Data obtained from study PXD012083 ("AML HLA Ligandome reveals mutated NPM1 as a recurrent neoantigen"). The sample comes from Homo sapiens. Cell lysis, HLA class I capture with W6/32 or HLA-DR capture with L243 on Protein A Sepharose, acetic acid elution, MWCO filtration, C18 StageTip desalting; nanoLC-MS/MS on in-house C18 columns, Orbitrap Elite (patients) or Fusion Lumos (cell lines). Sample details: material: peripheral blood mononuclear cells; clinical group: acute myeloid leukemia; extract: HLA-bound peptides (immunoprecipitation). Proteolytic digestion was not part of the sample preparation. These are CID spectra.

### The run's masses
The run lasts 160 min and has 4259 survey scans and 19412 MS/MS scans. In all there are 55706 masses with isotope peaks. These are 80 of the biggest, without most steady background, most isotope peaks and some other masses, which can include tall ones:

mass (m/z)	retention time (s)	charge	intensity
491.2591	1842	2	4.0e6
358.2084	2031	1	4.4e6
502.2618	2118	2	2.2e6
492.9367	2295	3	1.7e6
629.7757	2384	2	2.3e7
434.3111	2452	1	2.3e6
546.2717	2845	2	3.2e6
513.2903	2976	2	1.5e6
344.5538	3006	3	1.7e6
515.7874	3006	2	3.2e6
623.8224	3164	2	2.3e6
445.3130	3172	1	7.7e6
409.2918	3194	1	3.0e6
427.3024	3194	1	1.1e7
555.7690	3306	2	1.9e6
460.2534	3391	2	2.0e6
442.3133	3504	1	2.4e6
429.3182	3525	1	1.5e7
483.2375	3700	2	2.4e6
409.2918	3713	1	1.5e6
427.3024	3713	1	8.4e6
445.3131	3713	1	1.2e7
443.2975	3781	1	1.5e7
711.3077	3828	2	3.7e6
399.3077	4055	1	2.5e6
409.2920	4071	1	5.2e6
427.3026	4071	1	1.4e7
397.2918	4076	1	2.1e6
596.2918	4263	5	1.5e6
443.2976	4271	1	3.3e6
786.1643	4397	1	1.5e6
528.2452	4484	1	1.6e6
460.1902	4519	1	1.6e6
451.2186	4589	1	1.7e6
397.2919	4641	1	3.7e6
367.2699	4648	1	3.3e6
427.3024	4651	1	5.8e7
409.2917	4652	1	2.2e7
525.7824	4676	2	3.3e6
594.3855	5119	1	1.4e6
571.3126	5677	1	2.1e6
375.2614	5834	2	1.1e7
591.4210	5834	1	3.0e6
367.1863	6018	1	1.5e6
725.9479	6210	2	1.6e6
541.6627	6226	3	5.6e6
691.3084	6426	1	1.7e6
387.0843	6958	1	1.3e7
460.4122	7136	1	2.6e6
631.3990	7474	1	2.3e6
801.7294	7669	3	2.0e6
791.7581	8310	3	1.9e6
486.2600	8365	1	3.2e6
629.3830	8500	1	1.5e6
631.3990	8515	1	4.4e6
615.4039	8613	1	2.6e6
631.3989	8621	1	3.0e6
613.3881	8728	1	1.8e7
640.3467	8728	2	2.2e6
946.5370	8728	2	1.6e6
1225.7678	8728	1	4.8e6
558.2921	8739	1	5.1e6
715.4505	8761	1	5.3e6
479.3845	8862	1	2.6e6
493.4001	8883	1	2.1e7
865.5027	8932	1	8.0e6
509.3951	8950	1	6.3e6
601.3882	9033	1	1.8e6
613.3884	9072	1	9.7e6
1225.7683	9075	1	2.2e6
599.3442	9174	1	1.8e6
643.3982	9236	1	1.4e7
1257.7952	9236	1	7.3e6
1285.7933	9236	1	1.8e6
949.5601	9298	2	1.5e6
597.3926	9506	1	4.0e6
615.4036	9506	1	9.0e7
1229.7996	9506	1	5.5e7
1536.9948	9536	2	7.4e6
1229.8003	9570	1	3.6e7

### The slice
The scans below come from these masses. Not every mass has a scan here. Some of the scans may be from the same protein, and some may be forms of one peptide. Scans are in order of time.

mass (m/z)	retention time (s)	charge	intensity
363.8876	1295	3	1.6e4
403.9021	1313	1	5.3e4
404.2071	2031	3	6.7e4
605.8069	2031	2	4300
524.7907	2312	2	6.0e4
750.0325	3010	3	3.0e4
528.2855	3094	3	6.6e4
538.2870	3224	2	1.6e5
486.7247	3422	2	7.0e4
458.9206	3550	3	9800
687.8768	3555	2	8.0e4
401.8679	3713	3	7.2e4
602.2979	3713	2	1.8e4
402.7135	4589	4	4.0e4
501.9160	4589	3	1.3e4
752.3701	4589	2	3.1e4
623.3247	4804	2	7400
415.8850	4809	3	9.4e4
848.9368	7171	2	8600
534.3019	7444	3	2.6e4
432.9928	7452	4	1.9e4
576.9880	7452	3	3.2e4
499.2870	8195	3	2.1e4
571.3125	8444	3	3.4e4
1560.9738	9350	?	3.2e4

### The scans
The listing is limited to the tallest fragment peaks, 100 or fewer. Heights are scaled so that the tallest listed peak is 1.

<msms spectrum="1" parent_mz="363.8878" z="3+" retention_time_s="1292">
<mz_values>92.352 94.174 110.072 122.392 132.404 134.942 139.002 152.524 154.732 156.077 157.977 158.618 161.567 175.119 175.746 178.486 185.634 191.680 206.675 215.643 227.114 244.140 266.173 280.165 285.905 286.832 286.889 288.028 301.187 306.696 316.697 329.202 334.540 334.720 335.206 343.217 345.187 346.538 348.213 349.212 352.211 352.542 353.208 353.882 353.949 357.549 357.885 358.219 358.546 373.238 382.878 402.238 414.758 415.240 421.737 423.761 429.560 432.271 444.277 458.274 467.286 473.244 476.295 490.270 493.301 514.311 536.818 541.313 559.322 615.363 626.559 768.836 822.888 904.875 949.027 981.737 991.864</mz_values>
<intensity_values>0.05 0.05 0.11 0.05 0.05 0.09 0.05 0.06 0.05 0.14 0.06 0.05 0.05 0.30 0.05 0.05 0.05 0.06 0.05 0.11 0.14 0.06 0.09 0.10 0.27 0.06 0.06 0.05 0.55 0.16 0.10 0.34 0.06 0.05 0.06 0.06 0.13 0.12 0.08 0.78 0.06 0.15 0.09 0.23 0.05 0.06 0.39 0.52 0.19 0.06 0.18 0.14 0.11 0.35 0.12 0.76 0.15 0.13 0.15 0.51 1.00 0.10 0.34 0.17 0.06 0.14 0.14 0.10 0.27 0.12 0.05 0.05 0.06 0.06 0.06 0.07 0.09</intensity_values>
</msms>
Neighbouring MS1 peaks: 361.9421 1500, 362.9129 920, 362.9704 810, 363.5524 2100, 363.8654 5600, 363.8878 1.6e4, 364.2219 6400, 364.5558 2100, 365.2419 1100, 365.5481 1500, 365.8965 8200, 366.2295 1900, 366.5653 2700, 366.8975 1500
Annotated peaks:
  423.76 y7 2+
  358.22 parent-NH3 3+
  458.27 b4
  357.89 parent-H2O 3+
  415.24 y3-NH3
  175.12 y1
  559.32 b5
  514.31 y4-NH3
  227.11 b2-NH3
  345.19 b3
  432.27 y3
  615.36 y5-NH3
  414.76 y7-H2O 2+
  541.31 b5-H2O
  280.17 b5 2+
  316.70 y5 2+
  266.17 y4 2+
  373.24 y6 2+
  244.14 b2
  493.30 y8-NH3 2+
What it could be: {"SRTITVTRR": 0.99}

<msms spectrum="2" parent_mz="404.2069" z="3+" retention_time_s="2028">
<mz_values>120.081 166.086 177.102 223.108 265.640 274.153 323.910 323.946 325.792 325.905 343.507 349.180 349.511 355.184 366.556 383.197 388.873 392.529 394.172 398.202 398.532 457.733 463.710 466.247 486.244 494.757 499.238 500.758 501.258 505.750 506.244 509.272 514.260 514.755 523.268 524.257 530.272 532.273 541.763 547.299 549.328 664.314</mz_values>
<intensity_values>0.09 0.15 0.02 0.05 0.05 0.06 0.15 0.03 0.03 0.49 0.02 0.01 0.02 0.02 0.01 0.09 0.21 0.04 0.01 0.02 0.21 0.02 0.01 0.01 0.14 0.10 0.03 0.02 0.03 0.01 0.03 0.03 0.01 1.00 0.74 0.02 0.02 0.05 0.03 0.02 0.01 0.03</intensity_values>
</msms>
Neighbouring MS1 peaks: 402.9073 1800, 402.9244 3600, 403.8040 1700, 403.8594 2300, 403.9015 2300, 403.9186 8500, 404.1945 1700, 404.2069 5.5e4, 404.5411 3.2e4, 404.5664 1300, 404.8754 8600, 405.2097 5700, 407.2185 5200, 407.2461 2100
Annotated peaks:
  514.76 b10-NH3 2+
  523.27 b10 2+
  398.53 parent-NH3 3+
  166.09 y1
  486.24 b9-NH3 2+
  494.76 b9 2+
  120.08 immonium F
  274.15 b4 2+
  265.64 b4-NH3 2+
  223.11 y2
  664.31 y7
  541.76 y10 2+
  398.20 parent-H2O 3+
  530.27 b4-NH3
  547.30 b4
  457.73 b8-NH3 2+
  466.25 b8 2+
  394.17 y5
  514.26 b10-H2O 2+
  463.71 y9 2+
What it could be: {"KRFDNRGGGGF": 0.99}

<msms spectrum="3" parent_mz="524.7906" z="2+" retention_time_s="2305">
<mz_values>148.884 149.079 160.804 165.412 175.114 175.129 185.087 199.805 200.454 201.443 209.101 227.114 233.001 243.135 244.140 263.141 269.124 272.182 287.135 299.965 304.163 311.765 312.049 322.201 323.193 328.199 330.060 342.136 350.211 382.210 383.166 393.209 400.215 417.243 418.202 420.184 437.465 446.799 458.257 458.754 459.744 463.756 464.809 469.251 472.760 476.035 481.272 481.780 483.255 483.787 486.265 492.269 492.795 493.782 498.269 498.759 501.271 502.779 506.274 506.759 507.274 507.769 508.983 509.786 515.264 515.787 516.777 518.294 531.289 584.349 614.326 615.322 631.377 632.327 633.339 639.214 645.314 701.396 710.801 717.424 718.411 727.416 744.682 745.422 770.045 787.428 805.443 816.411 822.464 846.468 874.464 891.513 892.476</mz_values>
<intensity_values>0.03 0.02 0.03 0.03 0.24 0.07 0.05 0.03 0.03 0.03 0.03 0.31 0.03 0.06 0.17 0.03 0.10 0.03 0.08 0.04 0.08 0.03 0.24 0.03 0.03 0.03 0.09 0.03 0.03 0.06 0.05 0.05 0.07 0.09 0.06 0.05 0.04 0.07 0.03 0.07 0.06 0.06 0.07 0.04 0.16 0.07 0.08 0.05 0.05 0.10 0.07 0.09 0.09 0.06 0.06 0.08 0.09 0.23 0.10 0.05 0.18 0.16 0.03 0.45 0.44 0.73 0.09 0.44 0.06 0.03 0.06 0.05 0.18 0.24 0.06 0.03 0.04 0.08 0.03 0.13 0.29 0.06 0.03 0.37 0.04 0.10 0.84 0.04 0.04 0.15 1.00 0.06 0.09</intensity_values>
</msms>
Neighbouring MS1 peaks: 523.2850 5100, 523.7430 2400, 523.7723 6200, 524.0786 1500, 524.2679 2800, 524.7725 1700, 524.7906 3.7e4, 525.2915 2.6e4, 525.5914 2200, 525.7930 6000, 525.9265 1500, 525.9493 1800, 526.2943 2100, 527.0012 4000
Annotated peaks:
  874.46 b8
  805.44 y7
  515.79 parent-H2O 2+
  518.29 y4
  745.42 b7
  227.11 b2-NH3
  718.41 y6
  631.38 y5
  244.14 b2
  472.76 y8-NH3 2+
  846.47 a8
  717.42 a7
  787.43 y7-H2O
  417.24 y3
  501.27 y4-NH3
  481.27 y8 2+
  287.14 y2-NH3
  304.16 y2
  400.22 y3-NH3
  614.33 b6-H2O
  418.20 b4
  531.29 b5
  243.14 int(LE)
  727.42 b7-H2O
What it could be: {"SRSSITLER": 0.99}

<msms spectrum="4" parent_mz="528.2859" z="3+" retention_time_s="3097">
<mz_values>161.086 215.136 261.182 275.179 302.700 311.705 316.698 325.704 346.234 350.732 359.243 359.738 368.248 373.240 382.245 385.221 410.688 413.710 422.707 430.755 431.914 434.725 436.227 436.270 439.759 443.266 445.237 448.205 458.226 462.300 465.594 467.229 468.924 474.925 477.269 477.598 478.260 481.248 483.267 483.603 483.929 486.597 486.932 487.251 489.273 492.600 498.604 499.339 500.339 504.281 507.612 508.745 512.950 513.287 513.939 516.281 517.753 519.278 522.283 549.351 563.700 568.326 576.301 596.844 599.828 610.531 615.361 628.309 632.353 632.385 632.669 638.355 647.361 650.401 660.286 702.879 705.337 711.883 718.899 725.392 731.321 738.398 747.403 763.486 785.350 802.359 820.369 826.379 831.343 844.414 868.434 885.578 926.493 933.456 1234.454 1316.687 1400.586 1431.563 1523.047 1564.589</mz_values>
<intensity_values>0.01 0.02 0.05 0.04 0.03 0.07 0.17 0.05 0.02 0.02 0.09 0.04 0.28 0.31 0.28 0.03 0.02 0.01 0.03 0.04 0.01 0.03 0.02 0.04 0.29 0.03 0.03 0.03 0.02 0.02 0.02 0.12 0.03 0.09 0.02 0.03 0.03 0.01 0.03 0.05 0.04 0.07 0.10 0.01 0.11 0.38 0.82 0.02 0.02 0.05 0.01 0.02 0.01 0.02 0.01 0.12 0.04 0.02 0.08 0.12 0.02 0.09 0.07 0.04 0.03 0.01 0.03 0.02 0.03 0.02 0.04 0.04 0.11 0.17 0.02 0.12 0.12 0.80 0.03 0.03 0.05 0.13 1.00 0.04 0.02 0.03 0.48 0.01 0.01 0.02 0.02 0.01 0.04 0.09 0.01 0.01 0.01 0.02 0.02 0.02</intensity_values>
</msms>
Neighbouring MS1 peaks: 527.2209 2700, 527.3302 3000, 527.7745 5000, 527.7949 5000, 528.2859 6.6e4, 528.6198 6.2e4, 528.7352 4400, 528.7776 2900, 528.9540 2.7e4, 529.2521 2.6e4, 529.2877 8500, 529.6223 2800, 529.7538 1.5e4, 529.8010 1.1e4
Annotated peaks:
  747.40 b14 2+
  711.88 b13 2+
  820.37 y8
  373.24 b7-H2O 2+
  439.76 b8 2+
  382.25 b7 2+
  316.70 b6-H2O 2+
  650.40 b6
  738.40 b14-H2O 2+
  467.23 y9 2+
  549.35 b5
  705.34 y7
  702.88 b13-H2O 2+
  647.36 b12 2+
  568.33 b10 2+
  933.46 y9
  522.28 parent-H2O 3+
  576.30 y6
  504.28 b9 2+
  325.70 b6 2+
  430.76 b8-H2O 2+
  517.75 y10 2+
  436.27 b4
  596.84 b11 2+
  763.49 b7
  275.18 b5 2+
  638.36 b12-H2O 2+
  448.21 y5
  802.36 y8-H2O
  632.39 b6-H2O
  458.23 y9-H2O 2+
  508.75 y10-H2O 2+
  410.69 y8 2+
What it could be: {"HKAVLTIDEKGTEAA": 0.99}

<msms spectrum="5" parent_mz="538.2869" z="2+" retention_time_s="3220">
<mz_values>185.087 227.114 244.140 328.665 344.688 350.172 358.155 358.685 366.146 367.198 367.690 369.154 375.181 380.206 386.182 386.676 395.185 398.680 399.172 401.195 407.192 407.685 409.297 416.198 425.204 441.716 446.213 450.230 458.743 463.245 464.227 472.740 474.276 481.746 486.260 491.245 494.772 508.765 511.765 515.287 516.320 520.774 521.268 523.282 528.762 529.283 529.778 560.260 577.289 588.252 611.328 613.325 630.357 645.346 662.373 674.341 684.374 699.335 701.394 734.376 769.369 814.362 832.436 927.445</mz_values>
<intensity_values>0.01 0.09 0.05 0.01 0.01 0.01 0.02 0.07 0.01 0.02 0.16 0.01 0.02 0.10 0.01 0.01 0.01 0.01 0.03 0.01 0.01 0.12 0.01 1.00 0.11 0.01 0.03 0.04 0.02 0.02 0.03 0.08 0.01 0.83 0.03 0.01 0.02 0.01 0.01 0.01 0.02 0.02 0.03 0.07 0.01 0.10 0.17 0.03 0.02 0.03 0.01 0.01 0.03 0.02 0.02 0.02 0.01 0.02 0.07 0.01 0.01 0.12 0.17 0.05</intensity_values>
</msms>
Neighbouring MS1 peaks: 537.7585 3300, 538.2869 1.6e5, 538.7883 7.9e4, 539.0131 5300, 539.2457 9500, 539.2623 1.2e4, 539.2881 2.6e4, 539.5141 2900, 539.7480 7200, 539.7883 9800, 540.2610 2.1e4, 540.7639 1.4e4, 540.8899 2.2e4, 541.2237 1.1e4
Annotated peaks:
  416.20 b7 2+
  832.44 y7
  529.78 parent-NH3 2+
  814.36 b7-NH3
  407.69 b7-NH3 2+
  529.28 parent-H2O 2+
  227.11 b2-NH3
  472.74 b8 2+
  358.69 b6 2+
  701.39 y6
  927.45 b8-NH3
  244.14 b2
  464.23 b8-NH3 2+
  630.36 y5
  486.26 y8-NH3 2+
  560.26 b5
  446.21 b4
  699.34 b6-NH3
  516.32 y4
  375.18 b3
  494.77 y8 2+
  358.16 b3-NH3
  407.19 b7-H2O 2+
  613.33 y5-NH3
  350.17 b6-NH3 2+
  386.18 int(NRD)
  684.37 y6-NH3
What it could be: {"SRMANRDLL": 0.99}

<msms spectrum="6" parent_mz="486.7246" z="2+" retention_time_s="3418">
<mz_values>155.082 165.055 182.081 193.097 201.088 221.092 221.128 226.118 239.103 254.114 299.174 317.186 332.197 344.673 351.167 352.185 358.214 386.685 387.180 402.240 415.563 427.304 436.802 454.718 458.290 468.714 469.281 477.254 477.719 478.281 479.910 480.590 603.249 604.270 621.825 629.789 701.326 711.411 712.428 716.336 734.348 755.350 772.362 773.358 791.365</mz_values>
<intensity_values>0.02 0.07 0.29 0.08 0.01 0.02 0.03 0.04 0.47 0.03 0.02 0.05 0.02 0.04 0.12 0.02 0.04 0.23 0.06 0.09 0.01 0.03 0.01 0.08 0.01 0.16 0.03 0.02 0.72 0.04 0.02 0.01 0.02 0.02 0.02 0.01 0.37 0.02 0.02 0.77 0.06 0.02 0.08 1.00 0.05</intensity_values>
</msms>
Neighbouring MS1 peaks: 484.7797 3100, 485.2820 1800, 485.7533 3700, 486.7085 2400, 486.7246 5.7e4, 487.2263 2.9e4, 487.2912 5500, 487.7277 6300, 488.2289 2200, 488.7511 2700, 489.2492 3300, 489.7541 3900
Annotated peaks:
  773.36 b8-H2O
  716.34 b7-H2O
  477.72 parent-H2O 2+
  239.10 y2
  701.33 y6
  182.08 y1
  386.69 y7 2+
  351.17 y6 2+
  772.36 y7
  734.35 b7
  387.18 b8-H2O 2+
  791.37 b8
  254.11 b3-H2O
  603.25 b6-H2O
  352.19 y3
  604.27 y5
  221.09 y2-H2O
  201.09 b2
What it could be: {"EAAPHDIGY": 0.99}

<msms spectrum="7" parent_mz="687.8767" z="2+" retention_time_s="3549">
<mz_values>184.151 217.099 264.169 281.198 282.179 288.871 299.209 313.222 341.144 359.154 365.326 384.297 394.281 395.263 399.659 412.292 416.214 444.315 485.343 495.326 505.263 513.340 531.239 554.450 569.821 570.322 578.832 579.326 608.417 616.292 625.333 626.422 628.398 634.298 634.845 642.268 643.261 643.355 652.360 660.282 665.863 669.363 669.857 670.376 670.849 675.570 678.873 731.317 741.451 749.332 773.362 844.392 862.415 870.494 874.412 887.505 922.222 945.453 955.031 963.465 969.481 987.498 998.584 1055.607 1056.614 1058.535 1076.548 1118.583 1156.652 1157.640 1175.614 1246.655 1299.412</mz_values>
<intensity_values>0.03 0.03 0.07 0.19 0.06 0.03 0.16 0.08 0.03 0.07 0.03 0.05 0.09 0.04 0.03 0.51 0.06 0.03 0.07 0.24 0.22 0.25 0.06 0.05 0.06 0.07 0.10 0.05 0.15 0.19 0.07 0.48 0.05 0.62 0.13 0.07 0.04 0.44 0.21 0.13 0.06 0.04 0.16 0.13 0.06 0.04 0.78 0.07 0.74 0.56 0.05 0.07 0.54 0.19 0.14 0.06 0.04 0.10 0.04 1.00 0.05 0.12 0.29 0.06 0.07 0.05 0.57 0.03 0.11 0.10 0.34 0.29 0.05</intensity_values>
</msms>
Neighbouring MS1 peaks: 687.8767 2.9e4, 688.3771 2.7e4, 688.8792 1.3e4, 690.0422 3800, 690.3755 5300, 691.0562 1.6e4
Annotated peaks:
  963.47 y9
  678.87 parent-H2O 2+
  741.45 b7
  634.30 y6
  1076.55 y10
  749.33 y7
  862.42 y8
  412.29 b4
  626.42 b6
  643.36 b12 2+
  1175.61 y11
  1246.66 y12
  998.58 b9
  513.34 b5
  495.33 b5-H2O
  505.26 y5
  870.49 b8
  616.29 y6-H2O
  281.20 b3-H2O
  299.21 b3
  608.42 b6-H2O
  634.85 b12-NH3 2+
  1156.65 b11
  945.45 y9-H2O
  578.83 b11 2+
  394.28 b4-H2O
  485.34 a5
  1056.61 b10 13C
  731.32 y7-H2O
  570.32 b11-NH3 2+
  359.15 y4-H2O
  1055.61 b10
  416.21 int(EKGT)
  569.82 b11-H2O 2+
  282.18 b3-NH3
  384.30 a4
  1058.54 y10-H2O
  395.26 b4-NH3
What it could be: {"KAVLTIDEKGTEA": 0.99}

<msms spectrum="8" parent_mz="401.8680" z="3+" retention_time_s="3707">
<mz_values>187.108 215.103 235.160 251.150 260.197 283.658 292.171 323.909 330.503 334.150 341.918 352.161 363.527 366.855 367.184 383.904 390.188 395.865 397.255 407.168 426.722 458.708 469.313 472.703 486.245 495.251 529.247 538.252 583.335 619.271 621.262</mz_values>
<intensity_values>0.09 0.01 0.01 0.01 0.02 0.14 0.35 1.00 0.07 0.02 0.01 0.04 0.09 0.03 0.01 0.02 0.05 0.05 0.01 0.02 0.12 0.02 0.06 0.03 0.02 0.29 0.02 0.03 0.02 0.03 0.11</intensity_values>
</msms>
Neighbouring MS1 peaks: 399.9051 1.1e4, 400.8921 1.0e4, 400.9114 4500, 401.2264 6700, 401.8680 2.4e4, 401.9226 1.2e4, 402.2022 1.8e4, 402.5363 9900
Annotated peaks:
  292.17 y4 2+
  495.25 y8 2+
  283.66 y4-NH3 2+
  426.72 y7 2+
  621.26 b6
  363.53 y9 3+
  187.11 a2
  330.50 y8 3+
  395.87 parent-H2O 3+
  352.16 b3
  472.70 b8 2+
  583.34 y4
  407.17 int(HGPD)
  486.25 y8-H2O 2+
  529.25 b9 2+
  260.20 y2
  334.15 b3-H2O
  397.26 y3
  251.15 int(HL)
  215.10 b2
What it could be: {"DVHGPDWHLK": 0.99}

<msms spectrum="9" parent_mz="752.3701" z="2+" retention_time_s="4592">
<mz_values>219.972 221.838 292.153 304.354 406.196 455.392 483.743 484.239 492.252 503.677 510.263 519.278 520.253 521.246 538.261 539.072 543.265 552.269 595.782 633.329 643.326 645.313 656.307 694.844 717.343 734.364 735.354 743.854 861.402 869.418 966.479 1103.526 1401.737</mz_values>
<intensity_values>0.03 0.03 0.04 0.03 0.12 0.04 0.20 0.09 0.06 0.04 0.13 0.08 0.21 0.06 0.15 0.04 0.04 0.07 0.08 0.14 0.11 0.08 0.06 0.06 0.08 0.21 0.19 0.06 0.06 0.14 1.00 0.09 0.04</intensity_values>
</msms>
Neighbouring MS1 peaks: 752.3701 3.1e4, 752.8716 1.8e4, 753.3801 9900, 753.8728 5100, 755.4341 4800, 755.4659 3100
Annotated peaks:
  966.48 y8
  520.25 b5-H2O
  483.74 y8 2+
  538.26 b5
  869.42 y7
  510.26 a5
  643.33 y5
  1103.53 y9
  645.31 y11 2+
  595.78 y10 2+
  552.27 y9 2+
  743.85 parent-NH3 2+
  861.40 b8
  694.84 y12 2+
  656.31 b12-H2O 2+
  543.27 y9-H2O 2+
What it could be: {"DVVSHPPEGPWQR": 0.99}

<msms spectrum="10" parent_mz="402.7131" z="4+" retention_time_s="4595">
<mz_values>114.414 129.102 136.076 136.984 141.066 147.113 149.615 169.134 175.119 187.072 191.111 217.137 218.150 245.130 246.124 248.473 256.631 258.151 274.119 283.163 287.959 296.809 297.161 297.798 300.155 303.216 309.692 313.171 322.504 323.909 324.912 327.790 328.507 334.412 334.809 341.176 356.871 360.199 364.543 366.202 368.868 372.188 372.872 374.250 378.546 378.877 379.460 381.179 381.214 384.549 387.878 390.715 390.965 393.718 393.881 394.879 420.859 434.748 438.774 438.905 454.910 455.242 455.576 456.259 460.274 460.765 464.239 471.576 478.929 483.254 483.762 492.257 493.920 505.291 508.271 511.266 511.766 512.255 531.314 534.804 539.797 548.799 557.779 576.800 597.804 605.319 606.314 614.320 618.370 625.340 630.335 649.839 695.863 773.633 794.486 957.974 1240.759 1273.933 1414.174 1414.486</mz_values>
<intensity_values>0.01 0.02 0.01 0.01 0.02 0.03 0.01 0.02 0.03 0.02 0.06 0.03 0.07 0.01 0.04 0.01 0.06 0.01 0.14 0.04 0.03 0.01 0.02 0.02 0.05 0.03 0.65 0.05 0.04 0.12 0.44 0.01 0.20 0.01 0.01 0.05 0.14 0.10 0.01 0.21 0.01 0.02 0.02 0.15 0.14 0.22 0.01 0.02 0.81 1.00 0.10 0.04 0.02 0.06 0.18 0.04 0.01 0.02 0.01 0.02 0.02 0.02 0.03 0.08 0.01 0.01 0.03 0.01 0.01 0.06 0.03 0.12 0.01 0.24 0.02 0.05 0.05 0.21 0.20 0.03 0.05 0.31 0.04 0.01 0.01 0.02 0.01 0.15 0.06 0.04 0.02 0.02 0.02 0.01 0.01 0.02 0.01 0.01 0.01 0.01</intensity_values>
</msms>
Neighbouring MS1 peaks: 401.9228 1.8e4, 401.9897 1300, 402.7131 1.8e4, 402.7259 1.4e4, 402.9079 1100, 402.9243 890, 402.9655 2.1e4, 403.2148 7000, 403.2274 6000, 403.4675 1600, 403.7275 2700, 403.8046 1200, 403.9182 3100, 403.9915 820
Annotated peaks:
  381.21 y3
  548.80 b9 2+
  512.26 y4
  366.20 b9 3+
  328.51 b8 3+
  614.32 b10 2+
  492.26 b8 2+
  456.26 b4
  218.15 y2
  191.11 y3 2+
  483.25 b8-H2O 2+
  256.63 y4 2+
  313.17 y5 2+
  539.80 b9-H2O 2+
  625.34 y5
  147.11 y1
  464.24 b11 3+
  434.75 b7 2+
  508.27 y8 2+
  129.10 y1-H2O
  297.16 b5 2+
  605.32 b10-H2O 2+
  576.80 y9 2+
  136.08 immonium Y
What it could be: {"ARLDHKFDLMYAK": 0.99}

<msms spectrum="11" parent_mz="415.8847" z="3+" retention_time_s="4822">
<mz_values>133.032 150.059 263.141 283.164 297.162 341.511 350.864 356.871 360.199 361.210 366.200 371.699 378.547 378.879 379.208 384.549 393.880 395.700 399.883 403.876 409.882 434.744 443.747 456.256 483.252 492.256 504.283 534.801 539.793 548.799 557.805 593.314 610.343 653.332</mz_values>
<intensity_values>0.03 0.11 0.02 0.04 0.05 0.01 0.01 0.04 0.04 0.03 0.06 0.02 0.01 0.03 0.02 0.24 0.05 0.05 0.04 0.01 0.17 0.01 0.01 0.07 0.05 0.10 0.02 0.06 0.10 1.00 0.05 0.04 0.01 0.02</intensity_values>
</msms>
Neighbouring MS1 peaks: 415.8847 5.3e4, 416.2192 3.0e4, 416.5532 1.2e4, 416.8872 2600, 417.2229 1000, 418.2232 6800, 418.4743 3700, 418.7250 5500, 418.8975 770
Against scan 10, this peptide measures about 362.19 Da lighter. Recurring here: that scan's b4, b5 2+, b7 2+, b8 2+ and b9 2+. Shifted by that mass, divided by the ion's charge: scan 10's y4 to 150.06 (y1 here), y5 to 263.14 (y2 here), y9 2+ to 395.70 (y6 2+ here).
Annotated peaks:
  548.80 b9 2+
  409.88 parent-H2O 3+
  150.06 y1
  539.79 b9-H2O 2+
  492.26 b8 2+
  456.26 b4
  395.70 y6 2+
  483.25 b8-H2O 2+
  297.16 b5 2+
  593.31 b5
  361.21 b6 2+
  653.33 y5
  504.28 int(KFDL)
  263.14 y2
  434.74 b7 2+
What it could be: {"ARLDHKFDLM": 0.99}

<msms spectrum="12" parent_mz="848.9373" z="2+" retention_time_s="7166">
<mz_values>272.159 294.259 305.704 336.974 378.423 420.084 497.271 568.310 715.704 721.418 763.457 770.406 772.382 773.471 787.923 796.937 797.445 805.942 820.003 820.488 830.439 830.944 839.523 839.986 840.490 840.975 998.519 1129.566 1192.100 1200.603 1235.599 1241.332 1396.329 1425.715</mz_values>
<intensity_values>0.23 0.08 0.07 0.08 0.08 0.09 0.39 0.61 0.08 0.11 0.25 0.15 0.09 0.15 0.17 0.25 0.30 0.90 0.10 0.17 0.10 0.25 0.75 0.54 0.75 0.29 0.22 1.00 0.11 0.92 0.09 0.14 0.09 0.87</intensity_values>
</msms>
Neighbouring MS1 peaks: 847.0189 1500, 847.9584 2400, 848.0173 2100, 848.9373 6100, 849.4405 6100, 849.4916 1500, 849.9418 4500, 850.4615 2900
Annotated peaks:
  1129.57 b10
  1200.60 b11
  1425.72 b13
  568.31 y6
  497.27 y5
  272.16 y3
  998.52 b9
  770.41 b7
What it could be: {"ARNLSDIDLMAPQPGV": 0.90}

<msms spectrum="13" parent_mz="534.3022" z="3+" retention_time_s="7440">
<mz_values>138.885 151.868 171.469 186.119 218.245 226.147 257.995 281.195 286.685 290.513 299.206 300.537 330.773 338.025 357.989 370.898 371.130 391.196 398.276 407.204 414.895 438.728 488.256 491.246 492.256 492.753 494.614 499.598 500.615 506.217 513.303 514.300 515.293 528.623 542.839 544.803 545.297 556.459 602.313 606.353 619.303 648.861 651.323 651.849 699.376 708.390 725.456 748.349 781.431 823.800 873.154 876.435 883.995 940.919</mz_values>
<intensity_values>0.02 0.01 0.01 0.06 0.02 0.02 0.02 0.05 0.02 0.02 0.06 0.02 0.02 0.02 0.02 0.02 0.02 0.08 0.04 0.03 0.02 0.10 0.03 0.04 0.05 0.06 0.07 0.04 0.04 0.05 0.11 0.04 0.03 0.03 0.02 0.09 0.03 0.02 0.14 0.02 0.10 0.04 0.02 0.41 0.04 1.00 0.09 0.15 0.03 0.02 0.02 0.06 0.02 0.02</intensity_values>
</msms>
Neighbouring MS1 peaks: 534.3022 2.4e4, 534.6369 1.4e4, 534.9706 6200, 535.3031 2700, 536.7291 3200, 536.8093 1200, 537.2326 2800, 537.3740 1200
Annotated peaks:
  708.39 y12 2+
  651.85 y11 2+
  748.35 y6
  602.31 y10 2+
  513.30 b5
  438.73 y7 2+
  619.30 y5
  725.46 b7
  544.80 y9 2+
  391.20 y3
  299.21 b3
  876.44 y7
  281.20 b3-H2O
  506.22 y4
  398.28 b4
  699.38 y12-H2O 2+
  515.29 y13 3+
  528.62 parent-NH3 3+
  488.26 y8 2+
What it could be: {"GKIVDLVKELDRDT": 0.99}

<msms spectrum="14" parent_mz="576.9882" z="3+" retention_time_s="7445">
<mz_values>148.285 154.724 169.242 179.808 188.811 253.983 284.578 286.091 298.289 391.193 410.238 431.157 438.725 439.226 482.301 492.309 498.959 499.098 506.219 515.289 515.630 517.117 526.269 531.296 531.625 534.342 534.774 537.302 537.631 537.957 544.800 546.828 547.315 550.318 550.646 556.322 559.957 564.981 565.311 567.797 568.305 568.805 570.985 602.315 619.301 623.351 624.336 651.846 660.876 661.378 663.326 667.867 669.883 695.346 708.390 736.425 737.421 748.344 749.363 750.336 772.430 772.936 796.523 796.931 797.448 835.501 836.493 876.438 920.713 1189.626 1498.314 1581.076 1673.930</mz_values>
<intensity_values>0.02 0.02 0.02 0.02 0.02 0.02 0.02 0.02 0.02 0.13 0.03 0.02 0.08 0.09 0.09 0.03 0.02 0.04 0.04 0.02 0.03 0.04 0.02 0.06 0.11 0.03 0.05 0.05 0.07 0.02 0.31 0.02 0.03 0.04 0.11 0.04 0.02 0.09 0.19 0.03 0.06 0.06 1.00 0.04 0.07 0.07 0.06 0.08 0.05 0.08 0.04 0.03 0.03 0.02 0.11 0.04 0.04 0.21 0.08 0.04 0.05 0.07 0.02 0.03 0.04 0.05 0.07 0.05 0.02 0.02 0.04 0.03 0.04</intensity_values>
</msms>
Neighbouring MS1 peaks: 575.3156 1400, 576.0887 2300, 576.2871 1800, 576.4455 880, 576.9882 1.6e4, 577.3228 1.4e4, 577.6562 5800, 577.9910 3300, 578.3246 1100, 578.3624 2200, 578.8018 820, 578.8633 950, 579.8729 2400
Compared with scan 13, this peptide measures about 128.06 Da heavier. Recurring here: that scan's y5, y6, y7, y7 2+, y9 2+, y10 2+, y11 2+ and y12 2+.
Annotated peaks:
  570.99 parent-H2O 3+
  544.80 y9 2+
  748.34 y6
  391.19 y3
  708.39 y12 2+
  482.30 b9-H2O 2+
  439.23 y7 2+ 13C
  438.73 y7 2+
  661.38 b12-NH3 2+
  651.85 y11 2+
  836.49 b8-NH3
  772.94 y13 2+ 13C
  619.30 y5
  623.35 b6-H2O
  624.34 b6-NH3
  876.44 y7
  772.43 y13 2+
  835.50 b8-H2O
  660.88 b12-H2O 2+
  737.42 b7-NH3
  602.32 y10 2+
  736.43 b7-H2O
  506.22 y4
  410.24 b4-NH3
  669.88 b12 2+
  547.32 b10-NH3 2+
  796.93 b14-NH3 2+
  546.83 b10-H2O 2+
What it could be: {"QGKIVDLVKELDRDT": 0.99}

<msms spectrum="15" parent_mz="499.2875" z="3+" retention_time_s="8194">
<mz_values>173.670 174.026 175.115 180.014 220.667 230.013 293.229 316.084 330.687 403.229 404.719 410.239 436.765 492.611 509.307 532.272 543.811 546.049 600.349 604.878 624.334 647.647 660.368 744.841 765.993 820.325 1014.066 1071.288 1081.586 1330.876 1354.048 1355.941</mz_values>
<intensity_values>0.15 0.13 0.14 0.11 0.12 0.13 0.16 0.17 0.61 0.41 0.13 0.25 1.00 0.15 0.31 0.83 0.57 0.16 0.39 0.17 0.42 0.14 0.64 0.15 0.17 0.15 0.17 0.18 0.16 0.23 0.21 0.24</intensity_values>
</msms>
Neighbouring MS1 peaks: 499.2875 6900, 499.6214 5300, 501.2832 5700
Annotated peaks:
  436.77 y7 2+
  532.27 y4
  660.37 y5
  330.69 y5 2+
  543.81 y9 2+
  624.33 b6
  403.23 y3
  600.35 y10 2+
  509.31 b5
  410.24 b4
What it could be: {"[Gln->pyro-Glu]-QGKIVDLVKELDR": 0.99}

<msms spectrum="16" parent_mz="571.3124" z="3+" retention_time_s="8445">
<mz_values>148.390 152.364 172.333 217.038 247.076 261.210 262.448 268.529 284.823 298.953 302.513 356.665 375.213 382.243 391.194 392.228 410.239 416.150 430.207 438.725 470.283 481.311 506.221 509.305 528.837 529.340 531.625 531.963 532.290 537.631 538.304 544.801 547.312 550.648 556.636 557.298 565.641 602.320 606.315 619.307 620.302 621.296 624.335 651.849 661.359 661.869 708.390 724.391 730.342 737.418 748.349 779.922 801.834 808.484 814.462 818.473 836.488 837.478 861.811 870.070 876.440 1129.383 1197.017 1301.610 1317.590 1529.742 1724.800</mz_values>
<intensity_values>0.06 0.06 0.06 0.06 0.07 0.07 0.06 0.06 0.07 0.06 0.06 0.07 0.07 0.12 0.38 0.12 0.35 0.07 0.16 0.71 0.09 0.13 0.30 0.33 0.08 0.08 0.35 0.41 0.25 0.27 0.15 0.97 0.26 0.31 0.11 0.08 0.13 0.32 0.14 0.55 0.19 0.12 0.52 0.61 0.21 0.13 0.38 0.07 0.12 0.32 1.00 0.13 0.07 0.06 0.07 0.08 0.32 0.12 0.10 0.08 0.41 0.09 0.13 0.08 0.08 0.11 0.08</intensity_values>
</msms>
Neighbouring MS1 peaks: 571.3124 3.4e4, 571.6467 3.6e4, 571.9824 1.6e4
Relative to scan 14, the neutral mass is about 17.03 Da lighter. The peaks in common include scan 14's y5, y6, y7, y7 2+, y9 2+, y10 2+, y11 2+ and y12 2+.
Annotated peaks:
  748.35 y6
  544.80 y9 2+
  438.73 y7 2+
  651.85 y11 2+
  619.31 y5
  624.34 b6
  876.44 y7
  391.19 y3
  708.39 y12 2+
  410.24 b4
  509.31 b5
  836.49 b8
  602.32 y10 2+
  737.42 b7
  506.22 y4
  547.31 b10 2+
  430.21 y7-NH3 2+
  538.30 b10-H2O 2+
  481.31 a5
  565.64 parent-NH3 3+
  730.34 y6-H2O
  392.23 b4-H2O
  382.24 a4
  818.47 b8-H2O
What it could be: {"[Gln->pyro-Glu]-QGKIVDLVKELDRDT": 0.99}

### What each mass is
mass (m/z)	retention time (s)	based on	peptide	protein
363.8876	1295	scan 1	SRTITVTRR	AHNAK
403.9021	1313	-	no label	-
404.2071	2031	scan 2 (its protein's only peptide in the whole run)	KRFDNRGGGGF	HNRNPUL1 (rests on one peptide)
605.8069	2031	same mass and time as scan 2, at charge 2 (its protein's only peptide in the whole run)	KRFDNRGGGGF	HNRNPUL1 (rests on one peptide)
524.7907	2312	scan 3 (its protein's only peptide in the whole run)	SRSSITLER	FGR (rests on one peptide)
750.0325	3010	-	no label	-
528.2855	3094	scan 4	HKAVLTIDEKGTEAA	SERPINA1
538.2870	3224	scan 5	SRMANRDLL	ANXA7
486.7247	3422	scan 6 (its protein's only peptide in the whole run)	EAAPHDIGY	NAGK (rests on one peptide)
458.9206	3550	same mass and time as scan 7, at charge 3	KAVLTIDEKGTEA	SERPINA1
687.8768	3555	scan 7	KAVLTIDEKGTEA	SERPINA1
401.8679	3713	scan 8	DVHGPDWHLK	AHNAK
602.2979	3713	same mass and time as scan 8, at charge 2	DVHGPDWHLK	AHNAK
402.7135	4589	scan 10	ARLDHKFDLMYAK	TUBA1A (or a close relative)
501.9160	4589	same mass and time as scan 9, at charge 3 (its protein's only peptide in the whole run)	DVVSHPPEGPWQR	POLD1 (rests on one peptide)
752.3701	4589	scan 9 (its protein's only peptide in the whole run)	DVVSHPPEGPWQR	POLD1 (rests on one peptide)
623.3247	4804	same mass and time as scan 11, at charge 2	ARLDHKFDLM	TUBA1A (or a close relative)
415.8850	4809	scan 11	ARLDHKFDLM	TUBA1A (or a close relative)
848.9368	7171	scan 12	ARNLSDIDLMAPQPGV	TOMM6
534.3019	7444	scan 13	GKIVDLVKELDRDT	SERPINA1
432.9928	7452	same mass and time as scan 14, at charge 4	QGKIVDLVKELDRDT	SERPINA1
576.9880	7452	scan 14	QGKIVDLVKELDRDT	SERPINA1
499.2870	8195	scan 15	[Gln->pyro-Glu]-QGKIVDLVKELDR	SERPINA1
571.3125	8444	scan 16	[Gln->pyro-Glu]-QGKIVDLVKELDRDT	SERPINA1
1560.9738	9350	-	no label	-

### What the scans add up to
- Scans 1 and 8: 2 peptides of Neuroblast differentiation-associated protein AHNAK (AHNAK, Q09666). These scans cover residues 148-156 and 739-748 of its 5890 residues.
- Scans 4, 7, 13, 14, 15 and 16: 5 peptides of Alpha-1-antitrypsin (SERPINA1, P01009). These scans cover residues 190-204 and 358-372 of its 418 residues.
- Scans 10 and 11: 2 peptides of Tubulin alpha-1A chain (TUBA1A, Q71U36). These scans cover residues 389-401 of its 451 residues. Each could also come from a close relative.